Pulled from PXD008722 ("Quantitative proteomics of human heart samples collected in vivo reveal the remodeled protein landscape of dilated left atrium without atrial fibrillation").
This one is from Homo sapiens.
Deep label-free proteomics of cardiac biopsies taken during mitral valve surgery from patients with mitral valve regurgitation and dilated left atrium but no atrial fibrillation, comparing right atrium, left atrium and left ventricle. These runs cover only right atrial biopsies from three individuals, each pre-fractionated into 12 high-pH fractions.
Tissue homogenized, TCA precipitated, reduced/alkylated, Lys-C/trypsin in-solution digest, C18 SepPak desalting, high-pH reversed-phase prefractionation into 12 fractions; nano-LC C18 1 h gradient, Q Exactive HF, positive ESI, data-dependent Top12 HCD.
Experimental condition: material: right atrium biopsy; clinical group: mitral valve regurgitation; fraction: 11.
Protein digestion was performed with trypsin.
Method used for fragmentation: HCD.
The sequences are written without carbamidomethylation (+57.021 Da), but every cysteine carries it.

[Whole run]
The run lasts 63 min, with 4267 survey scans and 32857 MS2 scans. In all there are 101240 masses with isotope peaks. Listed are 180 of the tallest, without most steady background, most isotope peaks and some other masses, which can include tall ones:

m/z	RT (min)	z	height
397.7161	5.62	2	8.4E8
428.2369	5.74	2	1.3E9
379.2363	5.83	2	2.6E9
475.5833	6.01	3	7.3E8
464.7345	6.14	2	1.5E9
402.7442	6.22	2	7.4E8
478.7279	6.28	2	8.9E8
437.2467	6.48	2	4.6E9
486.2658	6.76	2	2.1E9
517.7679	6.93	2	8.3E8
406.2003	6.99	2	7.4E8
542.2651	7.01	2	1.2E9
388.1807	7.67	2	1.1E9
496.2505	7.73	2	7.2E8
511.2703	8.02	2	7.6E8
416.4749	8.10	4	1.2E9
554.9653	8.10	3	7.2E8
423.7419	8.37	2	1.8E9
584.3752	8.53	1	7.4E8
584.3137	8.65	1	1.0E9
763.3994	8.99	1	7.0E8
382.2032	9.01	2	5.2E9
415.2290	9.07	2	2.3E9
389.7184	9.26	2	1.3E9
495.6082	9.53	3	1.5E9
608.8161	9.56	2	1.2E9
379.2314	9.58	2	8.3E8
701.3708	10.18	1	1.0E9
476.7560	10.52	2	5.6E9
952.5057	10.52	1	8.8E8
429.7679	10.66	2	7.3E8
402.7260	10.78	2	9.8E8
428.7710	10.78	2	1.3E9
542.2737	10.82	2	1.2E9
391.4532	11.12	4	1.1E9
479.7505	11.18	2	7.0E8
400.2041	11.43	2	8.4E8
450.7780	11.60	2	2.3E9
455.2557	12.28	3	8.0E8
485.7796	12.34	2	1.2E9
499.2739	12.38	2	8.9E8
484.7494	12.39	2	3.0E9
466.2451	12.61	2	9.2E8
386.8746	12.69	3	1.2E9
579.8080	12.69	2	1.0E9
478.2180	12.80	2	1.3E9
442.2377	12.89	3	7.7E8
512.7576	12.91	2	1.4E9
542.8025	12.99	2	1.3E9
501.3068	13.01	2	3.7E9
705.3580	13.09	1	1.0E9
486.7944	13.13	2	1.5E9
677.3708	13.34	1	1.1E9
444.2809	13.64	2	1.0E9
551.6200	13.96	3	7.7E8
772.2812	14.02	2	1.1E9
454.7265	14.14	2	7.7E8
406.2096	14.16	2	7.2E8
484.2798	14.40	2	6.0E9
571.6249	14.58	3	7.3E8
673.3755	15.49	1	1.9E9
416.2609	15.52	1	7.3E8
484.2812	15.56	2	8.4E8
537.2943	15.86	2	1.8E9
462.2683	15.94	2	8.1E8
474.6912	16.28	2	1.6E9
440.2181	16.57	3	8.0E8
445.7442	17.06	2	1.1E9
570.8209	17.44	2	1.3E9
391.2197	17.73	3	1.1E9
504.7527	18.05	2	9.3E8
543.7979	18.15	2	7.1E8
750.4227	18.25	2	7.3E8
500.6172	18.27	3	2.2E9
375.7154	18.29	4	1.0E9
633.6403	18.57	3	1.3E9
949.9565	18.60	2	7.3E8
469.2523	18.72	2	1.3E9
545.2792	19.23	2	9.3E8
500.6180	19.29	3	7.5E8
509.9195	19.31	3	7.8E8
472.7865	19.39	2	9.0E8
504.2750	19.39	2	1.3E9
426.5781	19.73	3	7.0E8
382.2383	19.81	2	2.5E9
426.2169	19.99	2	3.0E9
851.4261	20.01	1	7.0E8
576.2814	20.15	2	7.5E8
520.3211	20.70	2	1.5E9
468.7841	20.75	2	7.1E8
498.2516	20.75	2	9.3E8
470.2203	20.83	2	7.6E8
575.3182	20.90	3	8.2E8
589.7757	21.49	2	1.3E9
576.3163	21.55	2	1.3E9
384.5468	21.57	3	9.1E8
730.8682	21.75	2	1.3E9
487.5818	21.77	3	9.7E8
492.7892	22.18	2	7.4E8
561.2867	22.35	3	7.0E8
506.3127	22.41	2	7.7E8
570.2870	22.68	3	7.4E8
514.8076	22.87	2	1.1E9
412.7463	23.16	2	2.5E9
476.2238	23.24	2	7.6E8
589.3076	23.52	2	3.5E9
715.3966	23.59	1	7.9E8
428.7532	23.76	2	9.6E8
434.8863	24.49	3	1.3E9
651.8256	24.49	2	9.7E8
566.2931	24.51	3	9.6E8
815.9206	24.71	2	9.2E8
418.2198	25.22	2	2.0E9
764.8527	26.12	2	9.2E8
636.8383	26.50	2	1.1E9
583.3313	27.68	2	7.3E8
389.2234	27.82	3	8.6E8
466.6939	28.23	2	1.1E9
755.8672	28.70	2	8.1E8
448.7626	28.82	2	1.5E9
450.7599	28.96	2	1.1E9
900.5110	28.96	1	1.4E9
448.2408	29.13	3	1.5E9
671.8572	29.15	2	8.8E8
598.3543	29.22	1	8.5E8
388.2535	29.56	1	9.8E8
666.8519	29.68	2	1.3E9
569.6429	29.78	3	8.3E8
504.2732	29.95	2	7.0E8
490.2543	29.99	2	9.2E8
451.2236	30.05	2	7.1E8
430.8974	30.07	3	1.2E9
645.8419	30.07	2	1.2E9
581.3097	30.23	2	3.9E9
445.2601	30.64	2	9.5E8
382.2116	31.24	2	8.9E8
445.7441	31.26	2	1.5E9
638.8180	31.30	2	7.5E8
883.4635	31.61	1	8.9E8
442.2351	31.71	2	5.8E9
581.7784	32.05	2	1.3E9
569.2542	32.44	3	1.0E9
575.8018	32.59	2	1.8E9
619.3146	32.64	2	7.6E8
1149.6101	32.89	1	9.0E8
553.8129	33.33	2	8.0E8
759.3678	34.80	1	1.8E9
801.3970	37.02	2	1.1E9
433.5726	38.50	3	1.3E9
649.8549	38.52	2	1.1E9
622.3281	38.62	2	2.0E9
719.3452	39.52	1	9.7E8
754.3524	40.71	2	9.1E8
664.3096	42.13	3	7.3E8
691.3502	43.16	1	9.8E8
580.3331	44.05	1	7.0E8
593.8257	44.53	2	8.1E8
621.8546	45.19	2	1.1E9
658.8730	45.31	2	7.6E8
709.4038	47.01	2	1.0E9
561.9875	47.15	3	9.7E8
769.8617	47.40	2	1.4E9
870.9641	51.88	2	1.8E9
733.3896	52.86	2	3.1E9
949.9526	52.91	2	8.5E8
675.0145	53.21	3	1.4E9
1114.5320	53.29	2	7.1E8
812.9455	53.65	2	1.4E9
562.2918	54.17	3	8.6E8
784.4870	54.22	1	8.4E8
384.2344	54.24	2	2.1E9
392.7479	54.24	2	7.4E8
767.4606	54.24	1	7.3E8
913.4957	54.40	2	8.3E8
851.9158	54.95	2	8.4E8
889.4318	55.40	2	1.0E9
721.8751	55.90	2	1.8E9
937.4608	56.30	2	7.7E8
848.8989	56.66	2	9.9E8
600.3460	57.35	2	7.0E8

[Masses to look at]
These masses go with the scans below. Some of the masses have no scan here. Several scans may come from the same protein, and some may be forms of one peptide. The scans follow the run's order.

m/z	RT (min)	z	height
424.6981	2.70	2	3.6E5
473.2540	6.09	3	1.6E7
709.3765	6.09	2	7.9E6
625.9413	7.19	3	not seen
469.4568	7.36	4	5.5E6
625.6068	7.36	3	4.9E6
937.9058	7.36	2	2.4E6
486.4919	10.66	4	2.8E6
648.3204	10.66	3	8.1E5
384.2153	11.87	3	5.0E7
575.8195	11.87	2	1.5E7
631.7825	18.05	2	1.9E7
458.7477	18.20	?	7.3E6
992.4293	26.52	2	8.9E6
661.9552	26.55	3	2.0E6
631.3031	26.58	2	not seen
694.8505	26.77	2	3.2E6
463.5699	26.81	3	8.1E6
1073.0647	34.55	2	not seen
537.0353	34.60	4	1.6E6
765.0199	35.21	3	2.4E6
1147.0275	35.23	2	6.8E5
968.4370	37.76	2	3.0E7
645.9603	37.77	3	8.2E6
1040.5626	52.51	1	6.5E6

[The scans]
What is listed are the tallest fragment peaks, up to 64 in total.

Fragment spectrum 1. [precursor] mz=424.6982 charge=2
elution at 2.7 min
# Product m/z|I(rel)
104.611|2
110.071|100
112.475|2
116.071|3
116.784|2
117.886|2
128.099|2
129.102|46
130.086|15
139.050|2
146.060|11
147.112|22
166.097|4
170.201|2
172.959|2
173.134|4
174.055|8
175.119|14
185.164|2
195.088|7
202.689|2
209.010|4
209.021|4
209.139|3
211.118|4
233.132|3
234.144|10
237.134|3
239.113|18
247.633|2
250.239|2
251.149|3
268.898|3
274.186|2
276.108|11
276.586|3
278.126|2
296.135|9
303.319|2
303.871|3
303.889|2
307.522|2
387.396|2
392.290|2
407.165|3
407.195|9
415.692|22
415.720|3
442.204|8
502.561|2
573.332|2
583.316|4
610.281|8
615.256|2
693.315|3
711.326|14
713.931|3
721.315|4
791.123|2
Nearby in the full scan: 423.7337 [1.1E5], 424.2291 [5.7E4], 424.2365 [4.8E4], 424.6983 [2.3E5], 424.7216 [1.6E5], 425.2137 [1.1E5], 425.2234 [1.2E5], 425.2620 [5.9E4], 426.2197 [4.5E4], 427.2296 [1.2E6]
Annotation:
- 147.112: y1 +K
- 234.144: y2 +S
- 610.281: y5 +GEW[Trp->Kynurenin]
- 711.326: y6 +T
- 239.113: b2 +HT
- 296.135: b3 +G
- 615.256: b5 +EW[Trp->Kynurenin]
- 129.102: y1-H2O
- 130.086: y1-NH3
- 407.195: y3-NH3
- 693.315: y6-H2O
- 278.126: b3-H2O
- 407.165: b4-H2O
- 211.118: a2
- 415.692: precursor-H2O(2+)
- 110.071: immonium H
Proposed sequence: HTGEW[Trp->Kynurenin]SK (strong)

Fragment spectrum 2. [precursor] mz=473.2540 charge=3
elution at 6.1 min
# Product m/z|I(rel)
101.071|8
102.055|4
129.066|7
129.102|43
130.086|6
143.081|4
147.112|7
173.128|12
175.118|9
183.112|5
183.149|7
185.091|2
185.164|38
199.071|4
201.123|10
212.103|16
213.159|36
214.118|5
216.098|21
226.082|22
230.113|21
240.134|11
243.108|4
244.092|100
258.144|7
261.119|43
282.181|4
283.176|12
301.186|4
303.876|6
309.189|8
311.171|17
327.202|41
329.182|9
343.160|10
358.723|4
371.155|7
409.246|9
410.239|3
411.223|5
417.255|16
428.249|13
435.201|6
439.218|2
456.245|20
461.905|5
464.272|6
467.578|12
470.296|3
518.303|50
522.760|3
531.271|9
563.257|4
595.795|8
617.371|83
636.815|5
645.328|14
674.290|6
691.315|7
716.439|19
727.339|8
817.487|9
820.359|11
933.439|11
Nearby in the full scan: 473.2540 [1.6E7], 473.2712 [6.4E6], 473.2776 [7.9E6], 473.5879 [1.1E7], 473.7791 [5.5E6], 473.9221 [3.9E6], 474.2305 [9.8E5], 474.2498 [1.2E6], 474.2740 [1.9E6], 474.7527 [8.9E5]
Annotation:
- 147.112: y1 +K
- 435.201: y3 +CQ
- 563.257: y4 +Q
- 691.315: y5 +Q
- 820.359: y6 +E
- 933.439: y7 +L
- 531.271: y8(2+) +K
- 595.795: y9(2+) +E
- 645.328: y10(2+) +V
- 428.249: b7(2+)
- 129.102: y1-H2O
- 130.086: y1-NH3
- 258.144: y2-NH3
- 674.290: y5-NH3
- 522.760: y8-NH3(2+)
- 636.815: y10-NH3(2+)
- 467.578: precursor-NH3(3+)
- 101.071: immonium Q
- 102.055: immonium E
Proposed sequence: KVEKLEQQCQK (strong)

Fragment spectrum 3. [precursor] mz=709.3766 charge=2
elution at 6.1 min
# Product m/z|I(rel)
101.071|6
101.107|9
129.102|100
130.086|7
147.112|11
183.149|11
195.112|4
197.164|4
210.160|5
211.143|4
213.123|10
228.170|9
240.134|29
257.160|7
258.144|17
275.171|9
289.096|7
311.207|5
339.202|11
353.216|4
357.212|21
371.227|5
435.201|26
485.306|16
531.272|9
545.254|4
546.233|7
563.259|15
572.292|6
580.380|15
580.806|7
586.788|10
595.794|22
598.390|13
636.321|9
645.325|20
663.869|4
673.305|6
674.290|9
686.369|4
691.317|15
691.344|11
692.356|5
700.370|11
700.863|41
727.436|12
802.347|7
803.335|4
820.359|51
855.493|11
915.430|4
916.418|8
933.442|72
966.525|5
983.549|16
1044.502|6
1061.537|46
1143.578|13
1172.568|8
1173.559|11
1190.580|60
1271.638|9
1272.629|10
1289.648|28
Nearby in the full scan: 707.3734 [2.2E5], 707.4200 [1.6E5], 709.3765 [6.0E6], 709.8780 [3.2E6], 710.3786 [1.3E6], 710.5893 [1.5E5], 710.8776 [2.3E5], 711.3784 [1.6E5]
Same neutral mass as scan 2, in a different charge state and at about the same time. Recurring here: that scan's y3, y4, y5, y6, y7, y8(2+), y9(2+) and y10(2+).
Annotation:
- 147.112: y1 +K
- 275.171: y2 +Q
- 435.201: y3 +C
- 563.259: y4 +Q
- 691.317: y5 +Q
- 820.359: y6 +E
- 933.442: y7 +L
- 1061.537: y8 +K
- 531.272: y8(2+)
- 1190.580: y9 +E
- 595.794: y9(2+)
- 1289.648: y10 +V
- 645.325: y10(2+)
- 228.170: b2 +KV
- 357.212: b3 +E
- 485.306: b4 +K
- 598.390: b5 +L
- 727.436: b6 +E
- 855.493: b7 +Q
- 983.549: b8 +Q
- 1143.578: b9 +C
- 572.292: b9(2+)
- 1271.638: b10 +Q
- 636.321: b10(2+)
- 129.102: y1-H2O
- 130.086: y1-NH3
- 257.160: y2-H2O
- 258.144: y2-NH3
- 546.233: y4-NH3
- 674.290: y5-NH3
- 802.347: y6-H2O
- 803.335: y6-NH3
- 915.430: y7-H2O
- 916.418: y7-NH3
- 1044.502: y8-NH3
- 1172.568: y9-H2O
- 1173.559: y9-NH3
- 586.788: y9-H2O(2+)
- 1272.629: y10-NH3
- 210.160: b2-H2O
- 211.143: b2-NH3
- 339.202: b3-H2O
- 580.380: b5-H2O
- 966.525: b8-NH3
- 101.107: a1
- 700.370: precursor-H2O(2+)
- 700.863: precursor-NH3(2+)
- 289.096: internal QC
- 353.216: internal EKL-H2O
- 371.227: internal EKL
- 101.071: immonium Q
Proposed sequence: KVEKLEQQCQK (very strong)

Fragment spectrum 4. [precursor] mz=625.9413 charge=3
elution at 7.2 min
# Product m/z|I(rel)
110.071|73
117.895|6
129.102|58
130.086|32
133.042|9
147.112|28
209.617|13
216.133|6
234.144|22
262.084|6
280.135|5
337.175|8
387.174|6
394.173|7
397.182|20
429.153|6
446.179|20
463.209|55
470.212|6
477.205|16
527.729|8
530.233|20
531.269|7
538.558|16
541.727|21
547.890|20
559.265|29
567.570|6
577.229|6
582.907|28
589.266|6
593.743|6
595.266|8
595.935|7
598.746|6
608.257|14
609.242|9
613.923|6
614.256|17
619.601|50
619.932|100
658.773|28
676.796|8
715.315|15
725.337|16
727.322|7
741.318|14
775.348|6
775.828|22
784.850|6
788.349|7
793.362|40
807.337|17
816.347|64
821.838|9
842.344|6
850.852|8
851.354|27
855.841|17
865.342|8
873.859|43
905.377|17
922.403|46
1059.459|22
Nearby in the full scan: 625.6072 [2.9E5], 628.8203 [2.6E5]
Annotation:
- 147.112: y1 +K
- 234.144: y2 +S
- 394.173: y3 +C
- 793.362: y6 +NRE
- 397.182: y6(2+)
- 922.403: y7 +E
- 1059.459: y8 +H
- 530.233: y8(2+)
- 658.773: y10(2+) +PC
- 715.315: y11(2+) +L
- 446.179: b3 +CER
- 559.265: b4 +L
- 280.135: b4(2+)
- 816.347: b6 +PC
- 477.205: b7(2+) +H
- 541.727: b8(2+) +E
- 598.746: b9(2+) +N
- 676.796: b10(2+) +R
- 741.318: b11(2+) +E
- 129.102: y1-H2O
- 130.086: y1-NH3
- 216.133: y2-H2O
- 775.348: y6-H2O
- 905.377: y7-NH3
- 784.850: y12-NH3(2+)
- 429.153: b3-NH3
- 855.841: b13-H2O(2+)
- 133.042: a1
- 262.084: a2
- 531.269: a4
- 788.349: a6
- 619.601: precursor-H2O(3+)
- 619.932: precursor-NH3(3+)
- 110.071: immonium H
Proposed sequence: CERLPCHENRECSK with an M+1 precursor (very strong)

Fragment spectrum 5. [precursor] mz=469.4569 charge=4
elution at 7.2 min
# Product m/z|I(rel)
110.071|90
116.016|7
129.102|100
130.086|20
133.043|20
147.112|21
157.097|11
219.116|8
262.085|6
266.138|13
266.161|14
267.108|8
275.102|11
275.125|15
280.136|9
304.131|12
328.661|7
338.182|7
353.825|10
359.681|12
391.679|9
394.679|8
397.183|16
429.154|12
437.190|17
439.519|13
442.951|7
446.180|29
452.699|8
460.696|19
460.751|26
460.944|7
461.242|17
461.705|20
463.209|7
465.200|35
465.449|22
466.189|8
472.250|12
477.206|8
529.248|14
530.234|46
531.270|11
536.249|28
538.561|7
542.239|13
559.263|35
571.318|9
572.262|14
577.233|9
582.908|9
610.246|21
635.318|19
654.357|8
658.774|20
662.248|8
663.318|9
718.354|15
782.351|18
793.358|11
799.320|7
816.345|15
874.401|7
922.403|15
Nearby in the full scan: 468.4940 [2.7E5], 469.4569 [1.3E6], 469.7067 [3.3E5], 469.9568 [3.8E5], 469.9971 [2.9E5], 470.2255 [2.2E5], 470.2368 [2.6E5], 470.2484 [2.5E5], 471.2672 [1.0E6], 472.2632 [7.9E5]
Annotation:
- 147.112: y1 +K
- 793.358: y6
- 397.183: y6(2+)
- 922.403: y7 +E
- 461.705: y7(2+)
- 530.234: y8(2+) +H
- 353.825: y8(3+)
- 610.246: y9(2+) +C
- 658.774: y10(2+) +P
- 439.519: y10(3+)
- 529.248: y12(3+) +RL
- 572.262: y13(3+) +E
- 446.180: b3 +CER
- 559.263: b4 +L
- 280.136: b4(2+)
- 328.661: b5(2+) +P
- 816.345: b6 +C
- 477.206: b7(2+) +H
- 129.102: y1-H2O
- 130.086: y1-NH3
- 452.699: y7-H2O(2+)
- 429.154: b3-NH3
- 542.239: b4-NH3
- 799.320: b6-NH3
- 133.043: a1
- 262.085: a2
- 531.270: a4
- 465.200: precursor-NH3(4+)
- 267.108: internal HE
- 110.071: immonium H
- 465.449: precursor-NH3(4+) isotope
Proposed sequence: CERLPCHENRECSK (very strong)

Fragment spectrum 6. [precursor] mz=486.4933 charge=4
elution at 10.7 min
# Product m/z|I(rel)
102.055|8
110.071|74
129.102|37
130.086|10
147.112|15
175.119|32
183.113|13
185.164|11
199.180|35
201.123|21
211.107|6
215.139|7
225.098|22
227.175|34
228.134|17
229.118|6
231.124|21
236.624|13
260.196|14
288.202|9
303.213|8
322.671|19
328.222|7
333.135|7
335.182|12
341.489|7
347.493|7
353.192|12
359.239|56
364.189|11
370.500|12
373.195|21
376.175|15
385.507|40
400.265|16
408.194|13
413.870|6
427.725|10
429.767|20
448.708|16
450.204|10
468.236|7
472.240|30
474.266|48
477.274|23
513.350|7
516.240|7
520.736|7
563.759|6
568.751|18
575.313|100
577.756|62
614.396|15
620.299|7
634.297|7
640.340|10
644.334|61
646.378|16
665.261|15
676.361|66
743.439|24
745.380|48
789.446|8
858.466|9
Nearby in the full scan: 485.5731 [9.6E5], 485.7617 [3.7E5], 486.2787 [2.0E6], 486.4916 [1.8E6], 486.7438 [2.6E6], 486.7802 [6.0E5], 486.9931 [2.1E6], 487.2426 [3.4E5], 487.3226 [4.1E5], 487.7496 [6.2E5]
Annotation:
- 175.119: y1 +R
- 288.202: y2 +L
- 359.239: y3 +A
- 474.266: y4 +D
- 575.313: y5 +T
- 676.361: y6 +T
- 789.446: y7 +L
- 225.098: b2 +HS
- 353.192: b3 +K
- 448.708: b8(2+)
- 520.736: b10(2+) +SG
- 347.493: b10(3+)
- 577.756: b11(2+) +N
- 385.507: b11(3+)
- 634.297: b12(2+) +L
- 335.182: b3-H2O
- 472.240: b4-H2O
- 236.624: b4-H2O(2+)
- 568.751: b11-H2O(2+)
- 215.139: internal LT
- 228.134: internal NL
- 110.071: immonium H
Proposed sequence: HSKHPDGHSGNLTTDALR (very strong)

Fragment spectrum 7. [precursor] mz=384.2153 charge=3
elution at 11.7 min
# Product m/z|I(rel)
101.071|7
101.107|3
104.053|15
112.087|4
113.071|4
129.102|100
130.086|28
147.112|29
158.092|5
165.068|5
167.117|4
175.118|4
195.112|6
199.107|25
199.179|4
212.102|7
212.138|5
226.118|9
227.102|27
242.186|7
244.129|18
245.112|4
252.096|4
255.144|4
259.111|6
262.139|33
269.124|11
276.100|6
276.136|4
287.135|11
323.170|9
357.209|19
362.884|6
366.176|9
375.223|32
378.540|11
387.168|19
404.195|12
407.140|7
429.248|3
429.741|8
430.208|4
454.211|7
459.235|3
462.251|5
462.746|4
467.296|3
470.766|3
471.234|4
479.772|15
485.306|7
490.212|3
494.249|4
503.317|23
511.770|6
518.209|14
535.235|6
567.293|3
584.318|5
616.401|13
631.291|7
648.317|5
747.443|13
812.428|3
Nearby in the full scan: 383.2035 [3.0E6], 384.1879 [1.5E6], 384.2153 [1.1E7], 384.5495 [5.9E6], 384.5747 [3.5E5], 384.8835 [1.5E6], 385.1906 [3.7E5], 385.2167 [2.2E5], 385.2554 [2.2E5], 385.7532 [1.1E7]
Annotation:
- 147.112: y1 +K
- 262.139: y2 +D
- 375.223: y3 +L
- 503.317: y4 +K
- 616.401: y5 +L
- 747.443: y6 +M
- 511.770: y8(2+) +M[Oxidation]Q
- 276.136: b2 +KM[Oxidation]
- 404.195: b3 +Q
- 535.235: b4 +M
- 648.317: b5 +L
- 129.102: y1-H2O
- 130.086: y1-NH3
- 244.129: y2-H2O
- 245.112: y2-NH3
- 357.209: y3-H2O
- 485.306: y4-H2O
- 429.248: y7-H2O(2+)
- 429.741: y7-NH3(2+)
- 479.772: y8-CH4SO(2+)
- 212.138: b2-CH4SO
- 259.111: b2-NH3
- 387.168: b3-NH3
- 471.234: b4-CH4SO
- 518.209: b4-NH3
- 584.318: b5-CH4SO
- 631.291: b5-NH3
- 494.249: b8-NH3(2+)
- 101.107: a1
- 362.884: precursor-CH4SO(3+)
- 378.540: precursor-NH3(3+)
- 242.186: internal LK
- 276.100: internal M[Oxidation]Q
- 407.140: internal M[Oxidation]QM
- 101.071: immonium Q
- 104.053: immonium M
Proposed sequence: KM[Oxidation]QMLKLDK (very strong)

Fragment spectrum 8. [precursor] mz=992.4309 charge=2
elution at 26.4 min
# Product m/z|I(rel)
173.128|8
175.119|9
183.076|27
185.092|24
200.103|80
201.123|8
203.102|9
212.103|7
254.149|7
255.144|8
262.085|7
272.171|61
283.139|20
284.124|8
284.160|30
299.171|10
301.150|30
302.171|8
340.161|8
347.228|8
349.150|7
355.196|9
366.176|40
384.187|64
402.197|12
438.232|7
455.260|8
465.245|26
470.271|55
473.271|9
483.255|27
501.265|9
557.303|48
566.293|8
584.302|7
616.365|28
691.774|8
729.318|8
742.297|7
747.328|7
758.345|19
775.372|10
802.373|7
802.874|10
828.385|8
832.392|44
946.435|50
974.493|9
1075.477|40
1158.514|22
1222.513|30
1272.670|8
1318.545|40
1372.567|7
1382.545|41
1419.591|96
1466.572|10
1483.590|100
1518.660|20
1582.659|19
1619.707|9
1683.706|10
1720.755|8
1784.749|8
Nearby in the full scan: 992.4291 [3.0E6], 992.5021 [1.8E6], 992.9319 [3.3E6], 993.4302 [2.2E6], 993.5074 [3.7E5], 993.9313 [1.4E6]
Annotation:
- 175.119: y1 +R
- 272.171: y2 +P
- 470.271: y4 +PT
- 557.303: y5 +S
- 775.372: y6 +W[Dioxidation]
- 832.392: y7 +G
- 946.435: y8 +N
- 1075.477: y9 +E
- 1222.513: y10 +M[Oxidation]
- 1382.545: y11 +C
- 691.774: y11(2+)
- 1483.590: y12 +T
- 742.297: y12(2+)
- 1582.659: y13 +V
- 1683.706: y14 +T
- 1784.749: y15 +T
- 200.103: b2 +AQ
- 301.150: b3 +T
- 402.197: b4 +T
- 501.265: b5 +V
- 255.144: y2-NH3
- 758.345: y6-NH3
- 1158.514: y10-CH4SO
- 1318.545: y11-CH4SO
- 1419.591: y12-CH4SO
- 1466.572: y12-NH3
- 1518.660: y13-CH4SO
- 1619.707: y14-CH4SO
- 1720.755: y15-CH4SO
- 183.076: b2-NH3
- 283.139: b3-H2O
- 284.124: b3-NH3
- 384.187: b4-H2O
- 483.255: b5-H2O
- 584.302: b6-H2O
- 473.271: a5
- 173.128: internal TV-CO
- 185.092: internal SP
- 201.123: internal TV
- 203.102: internal TT
- 262.085: internal TC
- 284.160: internal TTV-H2O
- 302.171: internal TTV
Proposed sequence: AQTTVTCM[Oxidation]ENGW[Dioxidation]SPTPR (strong)

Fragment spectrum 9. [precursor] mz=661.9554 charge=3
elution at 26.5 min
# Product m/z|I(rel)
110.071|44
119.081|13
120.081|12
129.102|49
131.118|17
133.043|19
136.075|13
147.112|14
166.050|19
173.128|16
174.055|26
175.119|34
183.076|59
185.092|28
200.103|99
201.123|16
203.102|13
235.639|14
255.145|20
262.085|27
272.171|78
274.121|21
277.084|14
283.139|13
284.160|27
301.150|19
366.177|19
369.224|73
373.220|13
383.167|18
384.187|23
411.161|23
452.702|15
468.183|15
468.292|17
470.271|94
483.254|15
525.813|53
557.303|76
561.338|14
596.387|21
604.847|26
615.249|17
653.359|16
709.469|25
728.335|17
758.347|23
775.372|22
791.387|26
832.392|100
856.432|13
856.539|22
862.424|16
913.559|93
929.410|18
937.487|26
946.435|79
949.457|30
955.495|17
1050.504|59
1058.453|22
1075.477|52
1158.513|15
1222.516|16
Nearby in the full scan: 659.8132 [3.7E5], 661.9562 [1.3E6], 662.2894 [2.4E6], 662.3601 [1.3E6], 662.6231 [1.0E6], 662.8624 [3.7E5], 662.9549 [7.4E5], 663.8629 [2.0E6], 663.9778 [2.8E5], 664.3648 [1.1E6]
Same neutral mass as scan 8, at another charge and at about the same time. Recurring here: that scan's y2, y4, y5, y6, y7, y8, y9 and y10.
Annotation:
- 175.119: y1 +R
- 272.171: y2 +P
- 373.220: y3 +T
- 470.271: y4 +P
- 235.639: y4(2+)
- 557.303: y5 +S
- 775.372: y6 +W[Dioxidation]
- 832.392: y7 +G
- 946.435: y8 +N
- 1075.477: y9 +E
- 1222.516: y10 +M[Oxidation]
- 200.103: b2 +AQ
- 301.150: b3 +T
- 255.145: y2-NH3
- 758.347: y6-NH3
- 929.410: y8-NH3
- 1058.453: y9-NH3
- 1158.513: y10-CH4SO
- 183.076: b2-NH3
- 283.139: b3-H2O
- 384.187: b4-H2O
- 483.254: b5-H2O
- 173.128: internal TV-CO
- 185.092: internal SP
- 201.123: internal TV
- 203.102: internal TT
- 262.085: internal TC
- 277.084: internal M[Oxidation]E
- 133.043: immonium C(cam)
Proposed sequence: AQTTVTCM[Oxidation]ENGW[Dioxidation]SPTPR (strong)

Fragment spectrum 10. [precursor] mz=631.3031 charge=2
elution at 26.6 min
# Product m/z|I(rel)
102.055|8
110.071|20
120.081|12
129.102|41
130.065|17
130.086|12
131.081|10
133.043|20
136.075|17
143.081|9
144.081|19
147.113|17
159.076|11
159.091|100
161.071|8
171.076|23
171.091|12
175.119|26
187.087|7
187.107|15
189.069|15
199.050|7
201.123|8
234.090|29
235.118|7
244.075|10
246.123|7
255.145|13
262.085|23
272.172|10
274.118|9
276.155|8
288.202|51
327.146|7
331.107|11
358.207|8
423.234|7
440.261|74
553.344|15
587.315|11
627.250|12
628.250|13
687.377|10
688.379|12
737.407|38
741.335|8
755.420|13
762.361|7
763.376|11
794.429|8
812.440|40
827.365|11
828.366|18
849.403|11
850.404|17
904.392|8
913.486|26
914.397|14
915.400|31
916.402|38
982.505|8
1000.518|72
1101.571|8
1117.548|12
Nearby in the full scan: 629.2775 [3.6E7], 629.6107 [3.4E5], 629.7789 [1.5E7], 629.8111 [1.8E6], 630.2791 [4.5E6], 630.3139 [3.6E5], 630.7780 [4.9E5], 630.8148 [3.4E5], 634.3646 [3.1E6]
Annotation:
- 175.119: y1 +R
- 272.172: y2 +P
- 440.261: y4 +PA
- 553.344: y5 +I
- 755.420: y6 +W[Oxidation]
- 812.440: y7 +G
- 913.486: y8 +T
- 1000.518: y9 +S
- 1101.571: y10 +T
- 262.085: b2 +CT
- 255.145: y2-NH3
- 423.234: y4-NH3
- 982.505: y9-H2O
- 244.075: b2-H2O
- 331.107: b3-H2O
- 133.043: a1
- 234.090: a2
- 131.081: internal TG-CO
- 159.076: internal TG
- 159.091: immonium W
Proposed sequence: CTSTGW[Oxidation]IPAPR (strong)

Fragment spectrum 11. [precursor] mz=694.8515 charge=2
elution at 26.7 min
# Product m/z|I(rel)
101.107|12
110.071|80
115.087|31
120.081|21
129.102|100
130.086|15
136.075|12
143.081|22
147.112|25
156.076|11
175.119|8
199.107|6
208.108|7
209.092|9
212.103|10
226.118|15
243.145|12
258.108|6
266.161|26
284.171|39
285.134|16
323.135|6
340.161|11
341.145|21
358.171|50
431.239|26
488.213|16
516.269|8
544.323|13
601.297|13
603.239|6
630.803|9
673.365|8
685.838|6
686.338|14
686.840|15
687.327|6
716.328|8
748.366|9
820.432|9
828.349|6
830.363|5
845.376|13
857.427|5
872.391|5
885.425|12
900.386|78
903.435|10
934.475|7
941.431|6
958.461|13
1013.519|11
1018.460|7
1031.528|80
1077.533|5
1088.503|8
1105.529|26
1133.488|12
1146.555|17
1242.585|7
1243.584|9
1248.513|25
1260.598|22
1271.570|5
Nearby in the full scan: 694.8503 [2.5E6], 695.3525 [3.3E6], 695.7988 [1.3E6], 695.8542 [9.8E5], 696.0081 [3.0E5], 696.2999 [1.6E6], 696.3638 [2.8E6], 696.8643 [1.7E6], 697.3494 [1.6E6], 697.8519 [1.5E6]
Annotation:
- 147.112: y1 +K
- 284.171: y2 +H
- 431.239: y3 +F
- 544.323: y4 +I
- 673.365: y5 +E
- 820.432: y6 +F
- 934.475: y7 +N
- 1031.528: y8 +P
- 516.269: y8(2+)
- 1146.555: y9 +D
- 1260.598: y10 +N
- 630.803: y10(2+)
- 243.145: b2 +KN
- 358.171: b3 +D
- 285.134: b5(2+) +PN
- 716.328: b6 +F
- 845.376: b7 +E
- 958.461: b8 +I
- 1105.529: b9 +F
- 1242.585: b10 +H
- 129.102: y1-H2O
- 130.086: y1-NH3
- 266.161: y2-H2O
- 1013.519: y8-H2O
- 226.118: b2-NH3
- 340.161: b3-H2O
- 341.145: b3-NH3
- 828.349: b7-NH3
- 941.431: b8-NH3
- 1088.503: b9-NH3
- 101.107: a1
- 1077.533: a9
- 686.338: precursor-NH3(2+)
- 212.103: internal PN
- 488.213: internal PNFE
- 601.297: internal PNFEI
- 748.366: internal PNFEIF
- 110.071: immonium H
- 120.081: immonium F
- 686.840: precursor-NH3(2+) isotope
- 1243.584: b10 isotope
Proposed sequence: KNDPNFEIFHK (very strong)

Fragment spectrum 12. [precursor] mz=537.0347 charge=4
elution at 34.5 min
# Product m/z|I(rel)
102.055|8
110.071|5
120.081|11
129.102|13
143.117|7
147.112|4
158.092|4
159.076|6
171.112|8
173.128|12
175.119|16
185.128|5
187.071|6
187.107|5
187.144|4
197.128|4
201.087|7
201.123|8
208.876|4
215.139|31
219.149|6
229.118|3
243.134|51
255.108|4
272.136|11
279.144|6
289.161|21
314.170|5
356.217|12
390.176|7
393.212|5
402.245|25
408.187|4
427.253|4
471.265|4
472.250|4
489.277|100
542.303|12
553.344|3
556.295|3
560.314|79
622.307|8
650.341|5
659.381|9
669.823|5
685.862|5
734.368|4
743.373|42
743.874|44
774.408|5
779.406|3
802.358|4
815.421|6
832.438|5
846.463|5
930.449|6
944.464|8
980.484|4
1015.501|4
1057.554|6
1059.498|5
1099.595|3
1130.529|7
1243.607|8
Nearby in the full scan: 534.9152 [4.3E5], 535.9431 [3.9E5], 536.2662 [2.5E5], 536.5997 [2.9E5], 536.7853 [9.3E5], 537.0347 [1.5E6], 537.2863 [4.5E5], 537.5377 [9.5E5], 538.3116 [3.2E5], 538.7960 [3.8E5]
Annotation:
- 175.119: y1 +R
- 289.161: y2 +N
- 402.245: y3 +L
- 489.277: y4 +S
- 560.314: y5 +A
- 659.381: y6 +V
- 774.408: y7 +D
- 243.134: b2 +LE
- 356.217: b3 +L
- 427.253: b4 +A
- 556.295: b5 +E
- 1099.595: b10
- 650.341: b12(2+) +AE
- 685.862: b13(2+) +A
- 743.373: b14(2+) +D
- 158.092: y1-NH3
- 272.136: y2-NH3
- 471.265: y4-H2O
- 472.250: y4-NH3
- 542.303: y5-H2O
- 734.368: b14-H2O(2+)
- 215.139: a2
- 143.117: internal VA-CO
- 159.076: internal AS
- 171.112: internal VA
- 173.128: internal SL-CO
- 185.128: internal LA
- 187.071: internal DA
- 201.087: internal AE
- 201.123: internal SL
- 314.170: internal ELA
- 102.055: immonium E
- 743.874: b14(2+) isotope
Proposed sequence: LELAEKKATDAEADVASLNR with an M+1 precursor (very strong)

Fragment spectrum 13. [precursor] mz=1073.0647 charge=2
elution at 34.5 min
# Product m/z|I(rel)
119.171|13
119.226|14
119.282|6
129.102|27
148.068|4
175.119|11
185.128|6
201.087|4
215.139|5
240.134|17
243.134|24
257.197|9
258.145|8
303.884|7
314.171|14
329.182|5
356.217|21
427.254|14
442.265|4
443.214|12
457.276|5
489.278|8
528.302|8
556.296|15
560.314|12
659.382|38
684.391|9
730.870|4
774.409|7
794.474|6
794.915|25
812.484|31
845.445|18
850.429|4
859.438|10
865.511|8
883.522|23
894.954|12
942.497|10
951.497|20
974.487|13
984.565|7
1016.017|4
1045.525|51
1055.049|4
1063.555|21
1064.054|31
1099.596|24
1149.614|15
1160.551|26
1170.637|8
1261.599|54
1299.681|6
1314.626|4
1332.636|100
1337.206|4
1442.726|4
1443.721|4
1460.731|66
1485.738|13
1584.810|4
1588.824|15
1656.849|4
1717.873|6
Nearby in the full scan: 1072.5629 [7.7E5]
Annotation:
- 175.119: y1 +R
- 489.278: y4 +SLN
- 560.314: y5 +A
- 659.382: y6 +V
- 774.409: y7 +D
- 845.445: y8 +A
- 974.487: y9 +E
- 1045.525: y10 +A
- 1160.551: y11 +D
- 1261.599: y12 +T
- 1332.636: y13 +A
- 1460.731: y14 +K
- 730.870: y14(2+)
- 1588.824: y15 +K
- 794.915: y15(2+)
- 1717.873: y16 +E
- 859.438: y16(2+)
- 894.954: y17(2+) +A
- 951.497: y18(2+) +L
- 1016.017: y19(2+) +E
- 243.134: b2 +LE
- 356.217: b3 +L
- 427.254: b4 +A
- 556.296: b5 +E
- 684.391: b6 +K
- 812.484: b7 +K
- 883.522: b8 +A
- 984.565: b9 +T
- 1099.596: b10 +D
- 1170.637: b11 +A
- 1299.681: b12 +E
- 1485.738: b14 +AD
- 1584.810: b15 +V
- 1314.626: y13-H2O
- 1442.726: y14-H2O
- 850.429: y16-H2O(2+)
- 942.497: y18-H2O(2+)
- 794.474: b7-H2O
- 865.511: b8-H2O
- 215.139: a2
- 528.302: a5
- 1063.555: precursor-H2O(2+)
- 1064.054: precursor-NH3(2+)
- 185.128: internal LA
- 201.087: internal AE
- 240.134: internal EK-H2O
- 257.197: internal KK
- 258.145: internal EK
- 314.171: internal ELA
- 329.182: internal AEK
- 442.265: internal LAEK
- 443.214: internal ELAE
- 457.276: internal AEKK
- 1443.721: y14-H2O isotope
Proposed sequence: LELAEKKATDAEADVASLNR with an M+1 precursor (very strong)

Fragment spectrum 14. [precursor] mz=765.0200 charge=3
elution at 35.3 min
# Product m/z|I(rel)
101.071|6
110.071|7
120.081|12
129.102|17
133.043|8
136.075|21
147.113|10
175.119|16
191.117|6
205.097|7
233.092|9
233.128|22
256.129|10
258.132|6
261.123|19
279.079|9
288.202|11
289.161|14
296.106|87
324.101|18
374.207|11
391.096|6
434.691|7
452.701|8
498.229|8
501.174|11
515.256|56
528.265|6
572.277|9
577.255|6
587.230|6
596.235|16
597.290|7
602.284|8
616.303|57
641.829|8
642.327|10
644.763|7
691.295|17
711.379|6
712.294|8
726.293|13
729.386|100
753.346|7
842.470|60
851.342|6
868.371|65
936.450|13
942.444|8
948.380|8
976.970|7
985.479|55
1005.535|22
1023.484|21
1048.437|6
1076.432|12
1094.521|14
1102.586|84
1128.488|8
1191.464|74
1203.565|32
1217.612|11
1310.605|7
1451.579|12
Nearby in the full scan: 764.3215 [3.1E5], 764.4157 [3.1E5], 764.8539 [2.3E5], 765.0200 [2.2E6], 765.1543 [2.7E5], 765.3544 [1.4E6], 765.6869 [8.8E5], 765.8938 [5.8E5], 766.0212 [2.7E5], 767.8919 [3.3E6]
Annotation:
- 175.119: y1 +R
- 289.161: y2 +N
- 515.256: y4 +PE
- 258.132: y4(2+)
- 616.303: y5 +T
- 729.386: y6 +L
- 842.470: y7 +I
- 1005.535: y8 +Y
- 1102.586: y9 +P
- 1217.612: y10 +D
- 985.479: y16(2+)
- 324.101: b2 +CY
- 577.255: b4 +PR
- 691.295: b5 +N
- 948.380: b7 +PC
- 1076.432: b8 +Q
- 1191.464: b9 +D
- 596.235: b9(2+)
- 644.763: b10(2+) +P
- 1451.579: b11 +Y
- 726.293: b11(2+)
- 498.229: y4-NH3
- 711.379: y6-H2O
- 976.970: y16-NH3(2+)
- 587.230: b9-H2O(2+)
- 133.043: a1
- 296.106: a2
- 1048.437: a8
- 233.128: internal YP-CO
- 261.123: internal YP
- 374.207: internal PYI
- 501.174: internal PCQD
- 753.346: internal PRNPCQ
- 101.071: immonium Q
- 136.075: immonium Y
Proposed sequence: CYPRNPCQDPYILTPENR (very strong)

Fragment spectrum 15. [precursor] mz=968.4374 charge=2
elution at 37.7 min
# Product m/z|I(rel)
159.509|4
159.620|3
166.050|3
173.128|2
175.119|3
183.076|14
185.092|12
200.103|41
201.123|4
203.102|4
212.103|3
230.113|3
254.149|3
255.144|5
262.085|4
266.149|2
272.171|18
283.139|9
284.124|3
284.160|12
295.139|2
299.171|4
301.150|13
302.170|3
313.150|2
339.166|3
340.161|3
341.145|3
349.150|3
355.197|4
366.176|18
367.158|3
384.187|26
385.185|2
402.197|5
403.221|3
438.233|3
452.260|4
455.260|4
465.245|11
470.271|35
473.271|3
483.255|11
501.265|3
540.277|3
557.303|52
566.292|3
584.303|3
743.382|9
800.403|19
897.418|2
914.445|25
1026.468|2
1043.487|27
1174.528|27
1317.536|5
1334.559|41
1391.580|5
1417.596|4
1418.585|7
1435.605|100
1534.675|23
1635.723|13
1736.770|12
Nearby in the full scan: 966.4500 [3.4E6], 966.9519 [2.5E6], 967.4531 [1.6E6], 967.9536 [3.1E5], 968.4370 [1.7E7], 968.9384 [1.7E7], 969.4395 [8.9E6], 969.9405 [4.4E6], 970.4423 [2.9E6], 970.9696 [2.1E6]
Compared with scan 9, this peptide measures about 47.98 Da lighter. Shared peaks include scan 9's b2, b3, y1, y2, y4 and y5. Shifted by that mass: that scan's y10 to 1174.528.
Annotation:
- 175.119: y1 +R
- 272.171: y2 +P
- 470.271: y4 +PT
- 557.303: y5 +S
- 743.382: y6 +W
- 800.403: y7 +G
- 914.445: y8 +N
- 1043.487: y9 +E
- 1174.528: y10 +M
- 1334.559: y11 +C
- 1435.605: y12 +T
- 1534.675: y13 +V
- 1635.723: y14 +T
- 1736.770: y15 +T
- 200.103: b2 +AQ
- 301.150: b3 +T
- 402.197: b4 +T
- 501.265: b5 +V
- 255.144: y2-NH3
- 452.260: y4-H2O
- 540.277: y5-NH3
- 897.418: y8-NH3
- 1026.468: y9-NH3
- 1317.536: y11-NH3
- 1417.596: y12-H2O
- 1418.585: y12-NH3
- 183.076: b2-NH3
- 283.139: b3-H2O
- 284.124: b3-NH3
- 384.187: b4-H2O
- 483.255: b5-H2O
- 584.303: b6-H2O
- 473.271: a5
- 173.128: internal TV-CO
- 185.092: internal SP
- 201.123: internal TV
- 203.102: internal TT
- 212.103: internal QT-H2O
- 230.113: internal QT
- 262.085: internal TC
- 284.160: internal TTV-H2O
- 302.170: internal TTV
- 403.221: internal TTVT
Proposed sequence: AQTTVTCMENGWSPTPR (very strong)

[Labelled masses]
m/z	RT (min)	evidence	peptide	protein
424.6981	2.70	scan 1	HTGEW[Trp->Kynurenin]SK	COL3A1
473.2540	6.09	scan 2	KVEKLEQQCQK	EXOC5
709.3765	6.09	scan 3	KVEKLEQQCQK	EXOC5
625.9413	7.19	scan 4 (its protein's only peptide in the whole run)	CERLPCHENRECSK with an M+1 precursor	FBLN1 (rests on one peptide)
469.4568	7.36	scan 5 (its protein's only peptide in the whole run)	CERLPCHENRECSK	FBLN1 (rests on one peptide)
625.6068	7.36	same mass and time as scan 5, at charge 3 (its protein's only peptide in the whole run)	CERLPCHENRECSK	FBLN1 (rests on one peptide)
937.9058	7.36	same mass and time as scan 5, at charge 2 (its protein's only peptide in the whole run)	CERLPCHENRECSK	FBLN1 (rests on one peptide)
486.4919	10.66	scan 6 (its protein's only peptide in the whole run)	HSKHPDGHSGNLTTDALR	PRKG2 (rests on one peptide)
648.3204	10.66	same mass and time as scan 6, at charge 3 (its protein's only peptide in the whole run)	HSKHPDGHSGNLTTDALR	PRKG2 (rests on one peptide)
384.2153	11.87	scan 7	KM[Oxidation]QMLKLDK	TPM1 (or a close relative)
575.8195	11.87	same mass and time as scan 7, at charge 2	KM[Oxidation]QMLKLDK	TPM1 (or a close relative)
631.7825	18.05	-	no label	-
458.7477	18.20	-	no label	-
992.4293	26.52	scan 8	AQTTVTCM[Oxidation]ENGW[Dioxidation]SPTPR	CFH
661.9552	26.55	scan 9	AQTTVTCM[Oxidation]ENGW[Dioxidation]SPTPR	CFH
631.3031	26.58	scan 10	CTSTGW[Oxidation]IPAPR	CFH
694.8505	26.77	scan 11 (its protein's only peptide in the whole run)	KNDPNFEIFHK	COL28A1 (rests on one peptide)
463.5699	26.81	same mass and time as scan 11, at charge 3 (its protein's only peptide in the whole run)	KNDPNFEIFHK	COL28A1 (rests on one peptide)
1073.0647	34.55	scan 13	LELAEKKATDAEADVASLNR with an M+1 precursor	TPM1
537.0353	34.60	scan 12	LELAEKKATDAEADVASLNR with an M+1 precursor	TPM1
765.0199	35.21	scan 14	CYPRNPCQDPYILTPENR	EFEMP1
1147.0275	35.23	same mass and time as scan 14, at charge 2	CYPRNPCQDPYILTPENR	EFEMP1
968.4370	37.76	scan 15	AQTTVTCMENGWSPTPR	CFH
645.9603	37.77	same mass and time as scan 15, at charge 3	AQTTVTCMENGWSPTPR	CFH
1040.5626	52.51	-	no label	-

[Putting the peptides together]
- Scans 7, 12 and 13: 2 peptides of Tropomyosin alpha-1 chain (TPM1, P09493). These scans cover residues 7-15 and 71-90 of its 284 residues. 1 of the peptides could also come from a close relative.
- Scans 8, 9, 10 and 15: 2 peptides of Complement factor H (CFH, P08603). These scans cover residues 309-319 and 425-441 of its 1231 residues.